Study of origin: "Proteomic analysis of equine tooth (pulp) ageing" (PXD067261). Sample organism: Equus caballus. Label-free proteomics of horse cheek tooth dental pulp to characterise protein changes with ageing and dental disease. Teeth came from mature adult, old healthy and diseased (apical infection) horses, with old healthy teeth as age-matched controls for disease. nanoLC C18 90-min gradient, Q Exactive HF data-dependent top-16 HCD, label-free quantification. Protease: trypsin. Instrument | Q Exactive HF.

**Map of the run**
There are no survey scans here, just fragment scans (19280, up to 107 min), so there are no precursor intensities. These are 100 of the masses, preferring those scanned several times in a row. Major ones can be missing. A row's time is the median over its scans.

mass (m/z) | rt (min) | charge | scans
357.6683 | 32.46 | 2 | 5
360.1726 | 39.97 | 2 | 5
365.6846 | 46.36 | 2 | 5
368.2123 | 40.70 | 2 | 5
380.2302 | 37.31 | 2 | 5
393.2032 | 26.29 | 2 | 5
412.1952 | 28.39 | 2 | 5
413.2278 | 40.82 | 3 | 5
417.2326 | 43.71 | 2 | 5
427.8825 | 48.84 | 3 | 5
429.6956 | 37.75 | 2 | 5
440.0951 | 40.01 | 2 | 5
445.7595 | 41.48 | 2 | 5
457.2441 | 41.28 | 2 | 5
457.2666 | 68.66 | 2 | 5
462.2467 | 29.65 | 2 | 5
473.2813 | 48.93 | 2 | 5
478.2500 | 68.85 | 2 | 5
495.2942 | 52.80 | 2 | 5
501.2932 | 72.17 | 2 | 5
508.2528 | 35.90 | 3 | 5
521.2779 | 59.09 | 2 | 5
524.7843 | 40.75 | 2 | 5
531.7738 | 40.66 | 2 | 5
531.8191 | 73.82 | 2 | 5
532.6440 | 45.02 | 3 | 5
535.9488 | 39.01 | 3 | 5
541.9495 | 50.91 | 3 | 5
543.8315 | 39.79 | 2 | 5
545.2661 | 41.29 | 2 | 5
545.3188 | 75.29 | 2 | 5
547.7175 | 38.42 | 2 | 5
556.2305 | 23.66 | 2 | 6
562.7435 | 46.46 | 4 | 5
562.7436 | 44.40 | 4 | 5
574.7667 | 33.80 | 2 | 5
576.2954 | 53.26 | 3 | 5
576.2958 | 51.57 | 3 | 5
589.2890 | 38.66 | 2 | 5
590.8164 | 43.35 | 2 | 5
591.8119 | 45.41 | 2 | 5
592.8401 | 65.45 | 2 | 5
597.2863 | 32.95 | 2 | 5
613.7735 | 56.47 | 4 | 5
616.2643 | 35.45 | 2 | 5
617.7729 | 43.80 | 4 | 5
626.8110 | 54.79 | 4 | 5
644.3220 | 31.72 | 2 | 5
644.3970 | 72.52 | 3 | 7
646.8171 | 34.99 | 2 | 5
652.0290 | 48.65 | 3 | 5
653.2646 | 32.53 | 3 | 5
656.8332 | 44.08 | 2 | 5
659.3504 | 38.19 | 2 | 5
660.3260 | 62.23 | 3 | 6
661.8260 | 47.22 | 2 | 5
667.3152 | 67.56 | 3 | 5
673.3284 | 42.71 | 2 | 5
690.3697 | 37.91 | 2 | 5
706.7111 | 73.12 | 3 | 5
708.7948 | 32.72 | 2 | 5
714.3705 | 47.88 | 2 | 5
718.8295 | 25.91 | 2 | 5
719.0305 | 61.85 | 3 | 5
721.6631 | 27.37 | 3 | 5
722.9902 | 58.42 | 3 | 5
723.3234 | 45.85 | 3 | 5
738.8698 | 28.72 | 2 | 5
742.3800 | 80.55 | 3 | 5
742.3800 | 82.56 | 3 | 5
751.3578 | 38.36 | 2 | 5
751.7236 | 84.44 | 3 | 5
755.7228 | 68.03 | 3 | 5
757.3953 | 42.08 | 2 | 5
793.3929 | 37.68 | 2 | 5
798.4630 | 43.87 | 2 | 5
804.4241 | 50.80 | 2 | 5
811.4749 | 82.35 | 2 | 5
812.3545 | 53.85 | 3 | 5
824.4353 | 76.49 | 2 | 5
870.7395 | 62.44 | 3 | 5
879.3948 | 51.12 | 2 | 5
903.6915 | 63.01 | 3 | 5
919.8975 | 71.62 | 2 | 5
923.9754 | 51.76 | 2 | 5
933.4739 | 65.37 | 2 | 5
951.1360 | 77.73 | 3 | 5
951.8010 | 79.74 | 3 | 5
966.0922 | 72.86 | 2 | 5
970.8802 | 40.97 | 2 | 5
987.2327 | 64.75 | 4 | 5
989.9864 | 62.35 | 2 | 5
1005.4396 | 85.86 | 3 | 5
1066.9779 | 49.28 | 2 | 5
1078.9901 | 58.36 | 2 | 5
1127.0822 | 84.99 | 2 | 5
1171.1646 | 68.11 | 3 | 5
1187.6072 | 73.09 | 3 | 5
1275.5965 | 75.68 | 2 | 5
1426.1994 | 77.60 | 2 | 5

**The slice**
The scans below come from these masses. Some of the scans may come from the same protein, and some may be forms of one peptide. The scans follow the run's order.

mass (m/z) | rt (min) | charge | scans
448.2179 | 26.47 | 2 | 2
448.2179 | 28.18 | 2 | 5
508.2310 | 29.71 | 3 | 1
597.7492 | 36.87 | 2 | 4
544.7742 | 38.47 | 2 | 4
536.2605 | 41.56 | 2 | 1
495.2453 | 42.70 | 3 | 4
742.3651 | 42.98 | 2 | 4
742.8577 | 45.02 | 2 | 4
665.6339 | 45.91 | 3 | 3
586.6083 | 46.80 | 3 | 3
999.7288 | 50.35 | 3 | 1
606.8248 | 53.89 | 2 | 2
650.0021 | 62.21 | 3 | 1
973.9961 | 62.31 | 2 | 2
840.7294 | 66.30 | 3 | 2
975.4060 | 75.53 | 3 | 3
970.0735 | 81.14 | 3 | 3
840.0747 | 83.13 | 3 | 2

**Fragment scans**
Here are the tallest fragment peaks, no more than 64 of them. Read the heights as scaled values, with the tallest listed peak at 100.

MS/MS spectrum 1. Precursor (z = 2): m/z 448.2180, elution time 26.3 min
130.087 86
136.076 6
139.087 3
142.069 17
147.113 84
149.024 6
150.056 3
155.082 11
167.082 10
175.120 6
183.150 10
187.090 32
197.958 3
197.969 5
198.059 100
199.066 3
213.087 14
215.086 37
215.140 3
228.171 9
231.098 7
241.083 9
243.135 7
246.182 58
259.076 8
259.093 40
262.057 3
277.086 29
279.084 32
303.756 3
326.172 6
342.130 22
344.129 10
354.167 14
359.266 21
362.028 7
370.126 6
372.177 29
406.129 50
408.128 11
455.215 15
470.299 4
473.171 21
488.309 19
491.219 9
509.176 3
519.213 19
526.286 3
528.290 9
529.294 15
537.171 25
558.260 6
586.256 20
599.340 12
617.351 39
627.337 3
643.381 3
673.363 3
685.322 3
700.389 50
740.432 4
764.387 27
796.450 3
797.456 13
Matched peaks:
147.113 y1
246.182 y2
359.266 y3
488.309 y4
617.351 y5
764.387 y6
279.084 b2
408.128 b3
537.171 b4
130.087 y1-NH3
228.171 y2-H2O
470.299 y4-H2O
599.340 y5-H2O
700.389 y6-CH4SO
215.086 b2-CH4SO
344.129 b3-CH4SO
473.171 b4-CH4SO
586.256 b5-CH4SO
685.322 b6-CH4SO
509.176 a4
354.167 internal EEI-H2O
372.177 internal EEI
406.129 internal M(+15.99)EE
519.213 internal M(+15.99)EEI
What it could be:
1. MM(+15.99)EEIVK (high, 95%)

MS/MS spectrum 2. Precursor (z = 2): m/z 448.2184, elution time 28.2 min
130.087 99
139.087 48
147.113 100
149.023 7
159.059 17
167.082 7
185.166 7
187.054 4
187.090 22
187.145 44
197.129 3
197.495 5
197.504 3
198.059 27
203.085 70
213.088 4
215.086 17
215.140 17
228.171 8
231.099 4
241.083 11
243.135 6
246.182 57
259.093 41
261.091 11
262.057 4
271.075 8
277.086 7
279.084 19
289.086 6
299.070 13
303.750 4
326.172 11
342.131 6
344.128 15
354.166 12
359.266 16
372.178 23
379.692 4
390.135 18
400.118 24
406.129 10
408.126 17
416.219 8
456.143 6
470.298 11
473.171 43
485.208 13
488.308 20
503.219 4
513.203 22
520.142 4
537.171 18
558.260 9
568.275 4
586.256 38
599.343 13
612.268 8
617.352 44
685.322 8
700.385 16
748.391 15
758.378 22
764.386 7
Same precursor as scan 1, but 2 min later. A modification may sit on another residue here, which would move the fragments between the two sites. The peaks in common include that scan's b2, b3, b4, y1, y2, y3, y4 and y5.
Matched peaks:
147.113 y1
246.182 y2
359.266 y3
488.308 y4
617.352 y5
748.391 y6
279.084 b2
408.126 b3
537.171 b4
130.087 y1-NH3
228.171 y2-H2O
470.298 y4-H2O
599.343 y5-H2O
215.086 b2-CH4SO
344.128 b3-CH4SO
473.171 b4-CH4SO
586.256 b5-CH4SO
685.322 b6-CH4SO
416.219 parent-CH4SO^2+
354.166 internal EEI-H2O
372.178 internal EEI
390.135 internal MEE
503.219 internal MEEI
What it could be:
1. M(+15.99)MEEIVK (moderate, 70%)
2. MM(+15.99)EEIVK (very low, 25%)
Same sequence; the site is what is uncertain.

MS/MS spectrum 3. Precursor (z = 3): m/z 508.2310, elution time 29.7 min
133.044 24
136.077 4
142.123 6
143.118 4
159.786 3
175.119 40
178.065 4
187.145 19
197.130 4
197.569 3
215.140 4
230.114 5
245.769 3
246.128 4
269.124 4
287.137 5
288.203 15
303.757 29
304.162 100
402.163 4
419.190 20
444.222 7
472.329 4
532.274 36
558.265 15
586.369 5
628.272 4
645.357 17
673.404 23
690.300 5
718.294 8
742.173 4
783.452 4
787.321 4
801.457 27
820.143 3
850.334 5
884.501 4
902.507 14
Matched peaks:
175.119 y1
304.162 y2
419.190 y3
532.274 y4
645.357 y5
444.222 b4
558.265 b5
718.294 b6
287.137 y2-NH3
402.163 y3-NH3
690.300 a6
133.044 C(cam) immonium
What it could be:
1. ATRDNC(+57.02)C(+57.02)ILDER (very high, 99%)

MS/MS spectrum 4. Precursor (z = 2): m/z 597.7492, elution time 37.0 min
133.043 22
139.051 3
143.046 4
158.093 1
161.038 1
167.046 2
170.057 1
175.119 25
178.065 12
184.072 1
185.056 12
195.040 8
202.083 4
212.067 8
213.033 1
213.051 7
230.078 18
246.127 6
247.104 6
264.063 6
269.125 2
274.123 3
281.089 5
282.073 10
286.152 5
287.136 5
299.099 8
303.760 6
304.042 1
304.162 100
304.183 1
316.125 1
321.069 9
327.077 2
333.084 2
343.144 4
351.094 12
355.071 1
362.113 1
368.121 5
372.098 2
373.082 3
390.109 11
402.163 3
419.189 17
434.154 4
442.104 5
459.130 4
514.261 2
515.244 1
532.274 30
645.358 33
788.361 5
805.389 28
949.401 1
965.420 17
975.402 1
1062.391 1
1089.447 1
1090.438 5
Relative to scan 3, the neutral mass is about 328.19 Da lighter. Shared peaks include scan 3's y1, y2, y3, y4 and y5. Moved by the same mass: scan 3's b5 to 230.078 (b2 here), b6 to 390.109 (b3 here).
Matched peaks:
175.119 y1
304.162 y2
419.189 y3
532.274 y4
645.358 y5
805.389 y6
965.420 y7
230.078 b2
390.109 b3
158.093 y1-NH3
286.152 y2-H2O
287.136 y2-NH3
402.163 y3-NH3
514.261 y4-H2O
515.244 y4-NH3
788.361 y6-NH3
212.067 b2-H2O
213.051 b2-NH3
372.098 b3-H2O
373.082 b3-NH3
202.083 a2
362.113 a3
246.127 internal C(+57.02)I-CO
274.123 internal C(+57.02)I
321.069 internal C(+57.02)C(+57.02)
434.154 internal C(+57.02)C(+57.02)I
133.043 C(cam) immonium
What it could be:
1. DNC(+57.02)C(+57.02)ILDER (very high, 99%)

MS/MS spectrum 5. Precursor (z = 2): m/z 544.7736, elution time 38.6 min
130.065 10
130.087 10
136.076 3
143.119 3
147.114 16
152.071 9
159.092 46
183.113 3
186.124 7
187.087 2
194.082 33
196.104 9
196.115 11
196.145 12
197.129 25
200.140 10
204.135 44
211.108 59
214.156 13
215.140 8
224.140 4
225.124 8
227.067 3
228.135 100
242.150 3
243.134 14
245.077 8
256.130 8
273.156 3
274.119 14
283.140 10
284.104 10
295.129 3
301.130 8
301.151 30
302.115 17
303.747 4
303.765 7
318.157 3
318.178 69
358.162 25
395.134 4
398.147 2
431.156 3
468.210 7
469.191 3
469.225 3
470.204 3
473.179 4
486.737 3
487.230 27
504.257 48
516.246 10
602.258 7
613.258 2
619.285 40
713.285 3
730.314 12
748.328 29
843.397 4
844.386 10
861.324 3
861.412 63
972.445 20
Matched peaks:
147.114 y1
204.135 y2
318.178 y3
504.257 y4
619.285 y5
748.328 y6
861.412 y7
228.135 b2
130.087 y1-NH3
186.124 y2-H2O
301.151 y3-NH3
487.230 y4-NH3
602.258 y5-NH3
730.314 y6-H2O
843.397 y7-H2O
844.386 y7-NH3
972.445 y8-NH3
211.108 b2-NH3
200.140 a2
214.156 internal QL-CO
215.140 internal LE-CO
225.124 internal LE-H2O
227.067 internal ED-H2O
242.150 internal QL
243.134 internal LE
245.077 internal ED
274.119 internal DW-CO
301.130 internal WN
302.115 internal DW
358.162 internal LED
431.156 internal EDW
473.179 internal DWNG
159.092 W immonium
What it could be:
1. VQLEDWNGK (very high, 99%)

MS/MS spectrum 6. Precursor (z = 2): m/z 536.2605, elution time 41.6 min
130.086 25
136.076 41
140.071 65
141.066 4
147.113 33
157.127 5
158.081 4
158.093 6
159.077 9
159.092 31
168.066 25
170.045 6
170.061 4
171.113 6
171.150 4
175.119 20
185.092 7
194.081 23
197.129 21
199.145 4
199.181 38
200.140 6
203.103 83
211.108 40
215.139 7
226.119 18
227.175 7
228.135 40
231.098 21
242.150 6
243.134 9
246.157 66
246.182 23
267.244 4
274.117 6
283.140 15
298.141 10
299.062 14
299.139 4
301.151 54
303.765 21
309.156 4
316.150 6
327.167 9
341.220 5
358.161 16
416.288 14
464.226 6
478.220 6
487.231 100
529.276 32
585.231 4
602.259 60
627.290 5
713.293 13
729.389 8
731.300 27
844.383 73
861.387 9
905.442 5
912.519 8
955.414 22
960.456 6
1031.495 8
Against scan 5, this peptide measures about 17.03 Da lighter. The peaks in common include that scan's b2 and y1. Moved by the same mass: scan 5's y3 to 301.151, y4 to 487.231, y5 to 602.259, y6 to 731.300, y7 to 844.383.
Matched peaks:
147.113 y1
301.151 y3
487.231 y4
602.259 y5
731.300 y6
844.383 y7
228.135 b2
341.220 b3
130.086 y1-NH3
283.140 y3-H2O
585.231 y5-NH3
713.293 y6-H2O
955.414 y8-NH3
211.108 b2-NH3
200.140 a2
215.139 internal LE-CO
242.150 internal QL
243.134 internal LE
358.161 internal LED
159.092 W immonium
What it could be:
1. VQLEDWN(-17.03)GK (moderate, 70%)

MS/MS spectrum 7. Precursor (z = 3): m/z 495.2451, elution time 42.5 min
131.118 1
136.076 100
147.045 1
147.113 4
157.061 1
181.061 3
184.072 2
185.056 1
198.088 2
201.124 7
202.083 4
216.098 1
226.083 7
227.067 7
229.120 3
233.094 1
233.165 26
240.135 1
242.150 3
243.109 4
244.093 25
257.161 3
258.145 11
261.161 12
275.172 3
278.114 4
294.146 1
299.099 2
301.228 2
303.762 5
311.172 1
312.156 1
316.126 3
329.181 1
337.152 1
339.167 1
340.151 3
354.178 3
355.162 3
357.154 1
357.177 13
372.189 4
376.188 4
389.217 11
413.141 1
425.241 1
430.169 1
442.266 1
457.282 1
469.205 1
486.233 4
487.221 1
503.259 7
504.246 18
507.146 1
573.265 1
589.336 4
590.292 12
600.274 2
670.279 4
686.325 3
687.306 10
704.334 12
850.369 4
Matched peaks:
147.113 y1
275.172 y2
503.259 y4
590.292 y5
704.334 y6
261.161 b2
389.217 b3
504.246 b4
257.161 y2-H2O
258.145 y2-NH3
573.265 y5-NH3
686.325 y6-H2O
687.306 y6-NH3
850.369 y7-NH3
372.189 b3-NH3
486.233 b4-H2O
487.221 b4-NH3
233.165 a2
184.072 internal NS-H2O
201.124 internal DI-CO
202.083 internal NS
216.098 internal QD-CO
229.120 internal DI
242.150 internal LQ
243.109 internal NQ
244.093 internal QD
278.114 internal YN
316.126 internal NSN
357.154 internal NNQ
357.177 internal LQD
430.169 internal NSNN
136.076 Y immonium
What it could be:
1. FLQDIYNSNNQK (very high, 99%)

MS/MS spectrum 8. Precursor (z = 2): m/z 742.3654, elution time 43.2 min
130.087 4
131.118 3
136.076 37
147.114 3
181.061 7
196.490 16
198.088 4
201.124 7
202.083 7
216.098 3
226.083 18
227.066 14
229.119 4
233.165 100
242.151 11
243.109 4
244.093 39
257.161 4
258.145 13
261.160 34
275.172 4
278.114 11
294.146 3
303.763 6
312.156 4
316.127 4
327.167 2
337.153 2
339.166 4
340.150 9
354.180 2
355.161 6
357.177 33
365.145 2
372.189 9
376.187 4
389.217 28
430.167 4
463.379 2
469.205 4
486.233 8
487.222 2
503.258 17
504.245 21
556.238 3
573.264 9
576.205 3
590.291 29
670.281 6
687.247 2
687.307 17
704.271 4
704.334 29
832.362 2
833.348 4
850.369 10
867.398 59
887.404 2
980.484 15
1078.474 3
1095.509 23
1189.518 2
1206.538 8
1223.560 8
Same neutral mass as scan 7, in a different charge state. Recurring here: that scan's b2, b3, b4, y1, y2, y4, y5 and y6.
Matched peaks:
147.114 y1
275.172 y2
503.258 y4
590.291 y5
704.334 y6
867.398 y7
980.484 y8
1223.560 y10
261.160 b2
389.217 b3
504.245 b4
1095.509 b9
130.087 y1-NH3
257.161 y2-H2O
258.145 y2-NH3
573.264 y5-NH3
687.307 y6-NH3
850.369 y7-NH3
1206.538 y10-NH3
372.189 b3-NH3
486.233 b4-H2O
487.222 b4-NH3
1078.474 b9-NH3
233.165 a2
201.124 internal DI-CO
202.083 internal NS
216.098 internal QD-CO
229.119 internal DI
242.151 internal LQ
243.109 internal NQ
244.093 internal QD
278.114 internal YN
316.127 internal NSN
357.177 internal LQD
365.145 internal YNS
430.167 internal NSNN
136.076 Y immonium
What it could be:
1. FLQDIYNSNNQK (very high, 99%)

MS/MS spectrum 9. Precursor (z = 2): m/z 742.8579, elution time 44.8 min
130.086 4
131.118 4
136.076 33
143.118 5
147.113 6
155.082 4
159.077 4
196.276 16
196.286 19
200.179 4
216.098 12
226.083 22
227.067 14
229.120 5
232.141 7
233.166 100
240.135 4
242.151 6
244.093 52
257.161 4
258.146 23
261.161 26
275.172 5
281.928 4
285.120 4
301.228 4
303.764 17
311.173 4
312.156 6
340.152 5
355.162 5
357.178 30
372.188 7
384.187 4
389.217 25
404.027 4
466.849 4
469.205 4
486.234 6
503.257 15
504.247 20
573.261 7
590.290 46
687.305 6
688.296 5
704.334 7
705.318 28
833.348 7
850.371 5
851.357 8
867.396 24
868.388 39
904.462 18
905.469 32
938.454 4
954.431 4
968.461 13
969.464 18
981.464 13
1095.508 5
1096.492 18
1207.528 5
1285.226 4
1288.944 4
Compared with scan 8, the neutral mass is about 0.98 Da heavier. The peaks in common include that scan's b2, b3, b4, y1, y2, y4 and y5. Shifted by that mass: scan 8's b9 to 1096.492, y6 to 705.318, y7 to 868.388, y8 to 981.464.
Matched peaks:
147.113 y1
275.172 y2
503.257 y4
590.290 y5
705.318 y6
868.388 y7
981.464 y8
261.161 b2
389.217 b3
504.247 b4
1096.492 b9
130.086 y1-NH3
257.161 y2-H2O
258.146 y2-NH3
573.261 y5-NH3
687.305 y6-H2O
688.296 y6-NH3
850.371 y7-H2O
851.357 y7-NH3
1207.528 y10-NH3
372.188 b3-NH3
486.234 b4-H2O
233.166 a2
216.098 internal QD-CO
229.120 internal DI
242.151 internal LQ
244.093 internal QD
357.178 internal LQD
136.076 Y immonium
What it could be:
1. FLQDIYN(+0.98)SNNQK (very high, 98%)

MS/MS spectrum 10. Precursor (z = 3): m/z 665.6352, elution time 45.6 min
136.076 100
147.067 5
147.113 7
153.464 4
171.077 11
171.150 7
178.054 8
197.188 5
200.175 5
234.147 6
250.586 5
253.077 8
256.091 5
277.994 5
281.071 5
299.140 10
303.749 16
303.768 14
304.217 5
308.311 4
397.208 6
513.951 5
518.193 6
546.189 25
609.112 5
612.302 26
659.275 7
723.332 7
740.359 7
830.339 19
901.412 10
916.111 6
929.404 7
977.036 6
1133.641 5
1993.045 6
Matched peaks:
147.113 y1
234.147 y2
397.208 y3
612.302 y6
740.359 y7
281.071 b2
546.189 b5
659.275 b6
830.339 b8
929.404 b9
723.332 y7-NH3
253.077 a2
518.193 a5
901.412 a9
136.076 Y immonium
What it could be:
1. C(+39.99)HAGHLNGVYYQGGTYSK (moderate, 75%)

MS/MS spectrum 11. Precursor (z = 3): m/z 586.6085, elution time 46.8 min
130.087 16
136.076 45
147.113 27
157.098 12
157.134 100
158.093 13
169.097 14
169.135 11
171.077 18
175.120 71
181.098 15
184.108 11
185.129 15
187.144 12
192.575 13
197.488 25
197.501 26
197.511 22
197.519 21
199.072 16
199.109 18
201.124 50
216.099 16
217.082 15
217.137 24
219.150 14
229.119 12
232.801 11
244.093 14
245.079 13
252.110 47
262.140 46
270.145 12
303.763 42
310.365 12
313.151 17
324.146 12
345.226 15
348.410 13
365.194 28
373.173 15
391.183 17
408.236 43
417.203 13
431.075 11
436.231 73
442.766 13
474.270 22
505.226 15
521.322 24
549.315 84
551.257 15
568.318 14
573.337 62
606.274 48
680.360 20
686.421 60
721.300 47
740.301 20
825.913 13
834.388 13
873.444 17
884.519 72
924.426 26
Matched peaks:
147.113 y1
262.140 y2
391.183 y3
505.226 y4
606.274 y5
721.300 y6
834.388 y7
185.129 b2
436.231 b4
549.315 b5
680.360 b6
924.426 b8
130.087 y1-NH3
373.173 y3-H2O
157.134 a2
408.236 a4
521.322 a5
365.194 internal INH
What it could be:
1. AINHIMEDLDTNEDK (very high, 99%)

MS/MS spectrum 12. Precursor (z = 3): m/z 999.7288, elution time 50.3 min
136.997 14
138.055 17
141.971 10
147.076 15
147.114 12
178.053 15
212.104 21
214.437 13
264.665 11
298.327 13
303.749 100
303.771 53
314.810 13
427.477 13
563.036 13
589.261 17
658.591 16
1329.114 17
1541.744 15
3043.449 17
Matched peaks: no assignments
What it could be: not identified

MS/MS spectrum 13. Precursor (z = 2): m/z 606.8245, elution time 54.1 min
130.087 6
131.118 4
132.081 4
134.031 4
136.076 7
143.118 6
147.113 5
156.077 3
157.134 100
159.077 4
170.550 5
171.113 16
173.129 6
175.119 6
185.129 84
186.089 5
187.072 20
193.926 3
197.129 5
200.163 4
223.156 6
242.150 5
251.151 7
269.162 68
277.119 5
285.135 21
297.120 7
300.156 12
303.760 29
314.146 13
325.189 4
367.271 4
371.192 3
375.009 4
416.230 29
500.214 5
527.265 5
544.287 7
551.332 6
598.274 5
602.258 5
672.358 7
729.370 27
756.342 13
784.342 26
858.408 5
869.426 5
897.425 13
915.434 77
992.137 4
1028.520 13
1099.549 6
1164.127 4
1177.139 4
Matched peaks:
269.162 y2
416.230 y3
544.287 y4
729.370 y6
858.408 y7
915.434 y8
1028.520 y9
1099.549 y10
185.129 b2
251.151 y2-H2O
527.265 y4-NH3
897.425 y8-H2O
157.134 a2
143.118 internal IG-CO
159.077 internal GE-CO
171.113 internal IG
186.089 internal GQ
187.072 internal GE
242.150 internal AIG
285.135 internal FH
300.156 internal IGE
314.146 internal GQQ
371.192 internal AIGE
What it could be:
1. IAIGEGQQFHL (very high, 99%)

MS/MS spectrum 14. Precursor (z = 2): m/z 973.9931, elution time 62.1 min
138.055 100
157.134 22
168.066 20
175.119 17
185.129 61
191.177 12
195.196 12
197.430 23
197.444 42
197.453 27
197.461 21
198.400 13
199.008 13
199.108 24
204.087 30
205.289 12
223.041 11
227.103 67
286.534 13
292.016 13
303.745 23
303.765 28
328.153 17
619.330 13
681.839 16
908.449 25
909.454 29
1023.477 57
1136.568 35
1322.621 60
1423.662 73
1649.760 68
Matched peaks:
175.119 y1
619.330 y5
908.449 y8
1023.477 y9
1136.568 y10
1322.621 y12
1423.662 y13
1649.760 y15
185.129 b2
157.134 a2
199.108 internal PE-CO
227.103 internal PE
909.454 y8 13C
What it could be:
1. LALPETGELDSTTLEAMR (very high, 99%)

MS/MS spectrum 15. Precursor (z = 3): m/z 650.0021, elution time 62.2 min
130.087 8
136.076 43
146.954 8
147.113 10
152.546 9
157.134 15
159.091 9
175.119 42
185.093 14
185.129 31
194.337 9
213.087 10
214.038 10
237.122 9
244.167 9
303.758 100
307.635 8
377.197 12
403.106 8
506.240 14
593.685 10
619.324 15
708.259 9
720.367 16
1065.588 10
Matched peaks:
175.119 y1
377.197 y3
506.240 y4
619.324 y5
720.367 y6
185.129 b2
157.134 a2
What it could be:
1. LALPETGELDSTTLEAMR with an M+1 precursor (high, 90%)

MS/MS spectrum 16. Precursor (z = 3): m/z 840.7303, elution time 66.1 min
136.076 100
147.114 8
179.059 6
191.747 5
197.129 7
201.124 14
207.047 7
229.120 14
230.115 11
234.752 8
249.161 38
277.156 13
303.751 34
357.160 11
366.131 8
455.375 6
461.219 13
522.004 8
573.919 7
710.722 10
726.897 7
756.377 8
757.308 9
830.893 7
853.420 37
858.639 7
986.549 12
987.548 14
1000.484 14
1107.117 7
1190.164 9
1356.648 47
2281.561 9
Matched peaks:
756.377 y6
853.420 y7
1000.484 y8
1356.648 y11
277.156 b2
249.161 a2
230.115 internal TQ
357.160 internal PC(+57.02)V
136.076 Y immonium
What it could be:
1. LYTQDGNADGKPC(+57.02)VFPFTFEGR with an M+1 precursor (low, 60%)

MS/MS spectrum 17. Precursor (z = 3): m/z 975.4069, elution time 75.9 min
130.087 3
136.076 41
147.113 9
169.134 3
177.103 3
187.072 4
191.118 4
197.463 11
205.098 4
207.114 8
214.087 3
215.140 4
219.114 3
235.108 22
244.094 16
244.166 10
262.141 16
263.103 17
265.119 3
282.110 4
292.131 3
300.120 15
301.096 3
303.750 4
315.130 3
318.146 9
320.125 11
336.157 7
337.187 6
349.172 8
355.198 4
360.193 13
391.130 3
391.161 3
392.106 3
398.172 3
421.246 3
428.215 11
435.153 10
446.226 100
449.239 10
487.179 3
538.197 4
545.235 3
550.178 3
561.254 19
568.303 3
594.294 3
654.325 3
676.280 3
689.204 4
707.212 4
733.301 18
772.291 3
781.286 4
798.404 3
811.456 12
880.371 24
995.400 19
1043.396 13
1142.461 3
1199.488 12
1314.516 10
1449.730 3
Matched peaks:
147.113 y1
262.141 y2
349.172 y3
446.226 y4
561.254 y5
676.280 y6
733.301 y7
880.371 y8
995.400 y9
1142.461 y10
1199.488 y11
1314.516 y12
215.140 b2
449.239 b4
130.087 y1-NH3
428.215 y4-H2O
360.193 b3-H2O
594.294 b5-H2O
421.246 a4
177.103 internal GF-CO
187.072 internal GE
191.118 internal AF-CO
205.098 internal GF
207.114 internal YA-CO
219.114 internal AF
235.108 internal YA
244.094 internal GGE
263.103 internal FD
265.119 internal TY
282.110 internal DPS-H2O
300.120 internal DPS
315.130 internal GGEA
318.146 internal TYA-H2O
320.125 internal FDG
336.157 internal TYA
391.130 internal M(+15.99)GGE
391.161 internal GDAF
398.172 internal YAY
435.153 internal DGFD
136.076 Y immonium
What it could be:
1. LTYAYFM(+15.99)GGEAGDAFDGFDFGDDPSDK (very high, 99%)

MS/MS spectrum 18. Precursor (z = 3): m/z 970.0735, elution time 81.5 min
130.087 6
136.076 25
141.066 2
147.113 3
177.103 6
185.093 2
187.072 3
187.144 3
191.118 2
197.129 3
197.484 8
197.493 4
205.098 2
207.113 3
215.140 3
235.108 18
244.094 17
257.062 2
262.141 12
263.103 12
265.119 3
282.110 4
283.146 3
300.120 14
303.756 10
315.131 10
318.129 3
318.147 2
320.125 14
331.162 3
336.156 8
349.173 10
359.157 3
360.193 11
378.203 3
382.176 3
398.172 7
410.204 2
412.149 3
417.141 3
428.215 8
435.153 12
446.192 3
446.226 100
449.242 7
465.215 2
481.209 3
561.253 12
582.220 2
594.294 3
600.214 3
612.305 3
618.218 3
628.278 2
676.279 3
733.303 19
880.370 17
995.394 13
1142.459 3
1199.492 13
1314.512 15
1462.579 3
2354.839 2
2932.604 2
Against scan 17, the neutral mass is about 16.00 Da lighter. Recurring here: that scan's y5, y6, y7, y8, y9, y10, y11 and y12.
Matched peaks:
147.113 y1
262.141 y2
349.173 y3
446.226 y4
561.253 y5
676.279 y6
733.303 y7
880.370 y8
995.394 y9
1142.459 y10
1199.492 y11
1314.512 y12
215.140 b2
378.203 b3
449.242 b4
612.305 b5
130.087 y1-NH3
331.162 y3-H2O
428.215 y4-H2O
197.129 b2-H2O
360.193 b3-H2O
594.294 b5-H2O
187.144 a2
177.103 internal GF-CO
185.093 internal PS
187.072 internal GE
205.098 internal GF
207.113 internal YA-CO
235.108 internal YA
244.094 internal GGE
263.103 internal FD
265.119 internal TY
282.110 internal DPS-H2O
300.120 internal DPS
315.131 internal GGEA
318.147 internal TYA-H2O
320.125 internal FDG
336.156 internal TYA
382.176 internal AYF
398.172 internal YAY
435.153 internal DGFD
136.076 Y immonium
What it could be:
1. LTYAYFMGGEAGDAFDGFDFGDDPSDK (very high, 99%)

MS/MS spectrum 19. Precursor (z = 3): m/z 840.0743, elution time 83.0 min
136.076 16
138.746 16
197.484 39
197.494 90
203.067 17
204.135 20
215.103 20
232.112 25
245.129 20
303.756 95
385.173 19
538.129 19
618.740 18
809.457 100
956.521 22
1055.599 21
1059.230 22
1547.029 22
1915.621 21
Matched peaks:
204.135 y2
809.457 y7
956.521 y8
1055.599 y9
215.103 b2
385.173 b4-H2O
What it could be:
1. VDSTVN(+0.98)GGNSAGELC(+57.02)VFPFTFLGK with an M+1 precursor (low, 50%)
2. VDSTVNGGN(+0.98)SAGELC(+57.02)VFPFTFLGK with an M+1 precursor (very low, 10%)

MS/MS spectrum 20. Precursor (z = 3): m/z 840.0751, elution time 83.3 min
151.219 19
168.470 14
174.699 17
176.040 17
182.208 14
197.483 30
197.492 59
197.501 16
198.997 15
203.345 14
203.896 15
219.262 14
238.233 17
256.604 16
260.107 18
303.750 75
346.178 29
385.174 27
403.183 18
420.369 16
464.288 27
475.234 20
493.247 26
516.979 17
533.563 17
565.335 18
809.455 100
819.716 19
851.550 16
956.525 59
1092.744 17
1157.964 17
Matched peaks:
464.288 y4
565.335 y5
809.455 y7
956.525 y8
403.183 b4
385.174 b4-H2O
346.178 internal PFT
493.247 internal FPFT
What it could be:
1. VDSTVN(+0.98)GGNSAGELC(+57.02)VFPFTFLGK with an M+1 precursor (low, 50%)
2. VDSTVNGGN(+0.98)SAGELC(+57.02)VFPFTFLGK with an M+1 precursor (very low, 10%)

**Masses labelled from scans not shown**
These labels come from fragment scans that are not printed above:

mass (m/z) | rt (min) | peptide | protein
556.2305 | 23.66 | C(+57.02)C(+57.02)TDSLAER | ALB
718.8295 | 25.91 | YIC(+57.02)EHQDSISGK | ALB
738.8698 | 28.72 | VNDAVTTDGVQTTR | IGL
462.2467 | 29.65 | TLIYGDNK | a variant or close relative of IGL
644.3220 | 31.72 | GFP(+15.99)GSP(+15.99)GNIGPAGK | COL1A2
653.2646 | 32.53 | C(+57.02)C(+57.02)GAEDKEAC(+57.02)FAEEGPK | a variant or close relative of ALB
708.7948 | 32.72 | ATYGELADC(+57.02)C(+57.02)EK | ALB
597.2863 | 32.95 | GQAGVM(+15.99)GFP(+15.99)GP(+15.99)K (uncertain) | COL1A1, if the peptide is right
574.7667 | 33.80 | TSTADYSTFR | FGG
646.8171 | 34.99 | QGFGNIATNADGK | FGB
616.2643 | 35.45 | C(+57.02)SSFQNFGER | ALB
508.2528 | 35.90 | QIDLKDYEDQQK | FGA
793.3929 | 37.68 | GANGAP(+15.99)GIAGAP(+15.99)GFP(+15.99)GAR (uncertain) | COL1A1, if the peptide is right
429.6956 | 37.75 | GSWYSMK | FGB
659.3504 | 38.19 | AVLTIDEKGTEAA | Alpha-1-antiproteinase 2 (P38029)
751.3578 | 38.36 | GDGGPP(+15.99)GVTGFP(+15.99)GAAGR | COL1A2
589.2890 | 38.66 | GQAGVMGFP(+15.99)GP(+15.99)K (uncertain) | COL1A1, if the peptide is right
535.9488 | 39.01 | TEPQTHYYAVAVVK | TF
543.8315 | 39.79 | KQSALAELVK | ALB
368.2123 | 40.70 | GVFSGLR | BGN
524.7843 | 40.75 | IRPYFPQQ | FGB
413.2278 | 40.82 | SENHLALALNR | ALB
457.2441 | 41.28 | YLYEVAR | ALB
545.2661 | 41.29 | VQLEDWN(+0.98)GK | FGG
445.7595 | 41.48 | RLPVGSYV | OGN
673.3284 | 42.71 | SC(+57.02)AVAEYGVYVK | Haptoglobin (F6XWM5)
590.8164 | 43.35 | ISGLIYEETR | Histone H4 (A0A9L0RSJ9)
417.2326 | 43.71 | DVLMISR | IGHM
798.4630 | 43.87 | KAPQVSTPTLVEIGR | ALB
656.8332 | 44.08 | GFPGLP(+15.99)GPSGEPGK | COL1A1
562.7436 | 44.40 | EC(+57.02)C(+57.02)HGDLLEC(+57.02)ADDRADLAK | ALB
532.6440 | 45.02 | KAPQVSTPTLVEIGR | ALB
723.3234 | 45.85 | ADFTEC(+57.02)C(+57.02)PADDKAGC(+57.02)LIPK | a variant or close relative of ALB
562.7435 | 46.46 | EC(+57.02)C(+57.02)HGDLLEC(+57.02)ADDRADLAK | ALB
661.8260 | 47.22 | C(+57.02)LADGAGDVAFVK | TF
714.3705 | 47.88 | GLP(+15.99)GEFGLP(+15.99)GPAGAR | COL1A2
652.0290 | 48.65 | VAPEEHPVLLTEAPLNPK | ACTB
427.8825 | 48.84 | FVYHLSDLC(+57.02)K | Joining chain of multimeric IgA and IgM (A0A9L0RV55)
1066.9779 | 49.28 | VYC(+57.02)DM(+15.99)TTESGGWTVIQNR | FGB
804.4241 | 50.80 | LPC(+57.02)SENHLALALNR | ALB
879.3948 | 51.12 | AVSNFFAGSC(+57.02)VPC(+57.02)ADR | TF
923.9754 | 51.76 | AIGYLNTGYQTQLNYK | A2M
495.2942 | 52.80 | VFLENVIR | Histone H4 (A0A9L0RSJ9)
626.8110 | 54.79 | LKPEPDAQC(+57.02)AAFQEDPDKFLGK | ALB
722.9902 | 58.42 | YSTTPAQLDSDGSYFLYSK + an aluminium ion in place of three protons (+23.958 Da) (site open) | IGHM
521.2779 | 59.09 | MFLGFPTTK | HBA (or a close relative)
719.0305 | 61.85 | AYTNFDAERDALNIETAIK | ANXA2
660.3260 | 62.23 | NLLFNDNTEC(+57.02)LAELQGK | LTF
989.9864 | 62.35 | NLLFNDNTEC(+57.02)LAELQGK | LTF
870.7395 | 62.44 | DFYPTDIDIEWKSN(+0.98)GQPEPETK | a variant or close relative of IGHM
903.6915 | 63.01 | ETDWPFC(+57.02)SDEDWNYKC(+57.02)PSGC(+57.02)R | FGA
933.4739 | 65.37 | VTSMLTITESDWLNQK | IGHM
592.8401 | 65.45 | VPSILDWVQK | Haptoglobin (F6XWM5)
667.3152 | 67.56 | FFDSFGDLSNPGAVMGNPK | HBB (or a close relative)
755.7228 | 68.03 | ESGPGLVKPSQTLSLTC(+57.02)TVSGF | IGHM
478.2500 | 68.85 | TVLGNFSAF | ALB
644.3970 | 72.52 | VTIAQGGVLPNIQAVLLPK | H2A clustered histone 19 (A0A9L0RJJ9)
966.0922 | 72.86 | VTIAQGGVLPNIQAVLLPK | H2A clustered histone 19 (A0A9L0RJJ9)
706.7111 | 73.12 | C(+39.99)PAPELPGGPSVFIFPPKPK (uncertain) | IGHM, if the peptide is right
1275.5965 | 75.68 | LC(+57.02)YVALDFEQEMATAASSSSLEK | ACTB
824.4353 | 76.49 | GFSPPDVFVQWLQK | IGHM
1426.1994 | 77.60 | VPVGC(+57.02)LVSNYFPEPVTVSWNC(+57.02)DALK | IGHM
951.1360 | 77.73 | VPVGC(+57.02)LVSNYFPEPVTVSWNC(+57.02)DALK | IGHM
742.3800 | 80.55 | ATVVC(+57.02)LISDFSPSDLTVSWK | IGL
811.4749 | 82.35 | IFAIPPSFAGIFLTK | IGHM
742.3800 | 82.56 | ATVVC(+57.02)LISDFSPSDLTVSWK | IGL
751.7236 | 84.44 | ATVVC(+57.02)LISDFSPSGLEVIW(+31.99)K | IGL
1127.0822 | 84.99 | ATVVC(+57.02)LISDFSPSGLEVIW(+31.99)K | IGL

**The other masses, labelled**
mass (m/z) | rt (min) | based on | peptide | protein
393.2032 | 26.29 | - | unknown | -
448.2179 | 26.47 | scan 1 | MM(+15.99)EEIVK | FGG
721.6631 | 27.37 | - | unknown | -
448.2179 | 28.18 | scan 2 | M(+15.99)MEEIVK (site uncertain) | FGG
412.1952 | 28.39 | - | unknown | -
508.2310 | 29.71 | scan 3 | ATRDNC(+57.02)C(+57.02)ILDER | FGG
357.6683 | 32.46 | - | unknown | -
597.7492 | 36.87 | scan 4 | DNC(+57.02)C(+57.02)ILDER | FGG
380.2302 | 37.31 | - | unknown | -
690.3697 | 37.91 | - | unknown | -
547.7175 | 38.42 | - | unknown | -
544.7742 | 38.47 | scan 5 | VQLEDWNGK | FGG
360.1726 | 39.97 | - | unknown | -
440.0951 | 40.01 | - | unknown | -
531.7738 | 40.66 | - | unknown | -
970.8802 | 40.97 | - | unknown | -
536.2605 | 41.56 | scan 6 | VQLEDWN(-17.03)GK (uncertain) | FGG, if the peptide is right
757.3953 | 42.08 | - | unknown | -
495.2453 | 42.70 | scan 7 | FLQDIYNSNNQK | FGG
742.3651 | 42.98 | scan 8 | FLQDIYNSNNQK | FGG
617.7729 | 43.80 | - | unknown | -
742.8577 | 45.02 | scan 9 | FLQDIYN(+0.98)SNNQK | FGG
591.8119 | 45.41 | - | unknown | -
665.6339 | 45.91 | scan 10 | C(+39.99)HAGHLNGVYYQGGTYSK (uncertain) | FGG, if the peptide is right
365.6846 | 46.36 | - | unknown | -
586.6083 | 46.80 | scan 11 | AINHIMEDLDTNEDK | S100A9
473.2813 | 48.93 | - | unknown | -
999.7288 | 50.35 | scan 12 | unknown | -
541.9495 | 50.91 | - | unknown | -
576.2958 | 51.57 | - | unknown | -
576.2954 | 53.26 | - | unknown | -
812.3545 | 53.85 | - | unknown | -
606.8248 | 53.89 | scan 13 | IAIGEGQQFHL | FGG
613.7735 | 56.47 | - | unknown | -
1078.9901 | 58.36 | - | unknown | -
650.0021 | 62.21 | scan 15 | LALPETGELDSTTLEAMR with an M+1 precursor | MMP9
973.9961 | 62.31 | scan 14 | LALPETGELDSTTLEAMR | MMP9
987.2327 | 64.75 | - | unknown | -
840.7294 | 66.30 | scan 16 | LYTQDGNADGKPC(+57.02)VFPFTFEGR with an M+1 precursor (uncertain) | MMP9, if the peptide is right
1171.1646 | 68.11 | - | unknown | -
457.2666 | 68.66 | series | likely an ethoxylated polymer, one of a series with steps of C2H4O | -
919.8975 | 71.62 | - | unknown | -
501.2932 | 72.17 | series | likely an ethoxylated polymer, one of a series with steps of C2H4O | -
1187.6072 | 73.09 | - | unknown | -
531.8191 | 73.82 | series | likely an ethoxylated polymer, one of a series with steps of C2H4O | -
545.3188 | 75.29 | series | likely an ethoxylated polymer, one of a series with steps of C2H4O | -
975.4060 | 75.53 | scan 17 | LTYAYFM(+15.99)GGEAGDAFDGFDFGDDPSDK | FGG
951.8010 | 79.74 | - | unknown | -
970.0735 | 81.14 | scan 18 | LTYAYFMGGEAGDAFDGFDFGDDPSDK | FGG
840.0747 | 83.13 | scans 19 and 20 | VDSTVN(+0.98)GGNSAGELC(+57.02)VFPFTFLGK with an M+1 precursor (only a guess) | MMP9, if the peptide is right
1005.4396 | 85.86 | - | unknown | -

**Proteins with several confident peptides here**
- Scans 1, 2, 3, 4, 5, 7, 8, 9, 13, 17 and 18: 7 peptides of Fibrinogen gamma chain (FGG, F6W2Y1). These scans cover residues 29-40, 115-121, 135-146, 281-289, 309-335 and 425-435 of its 444 residues. Scans 6 and 10 may belong here too.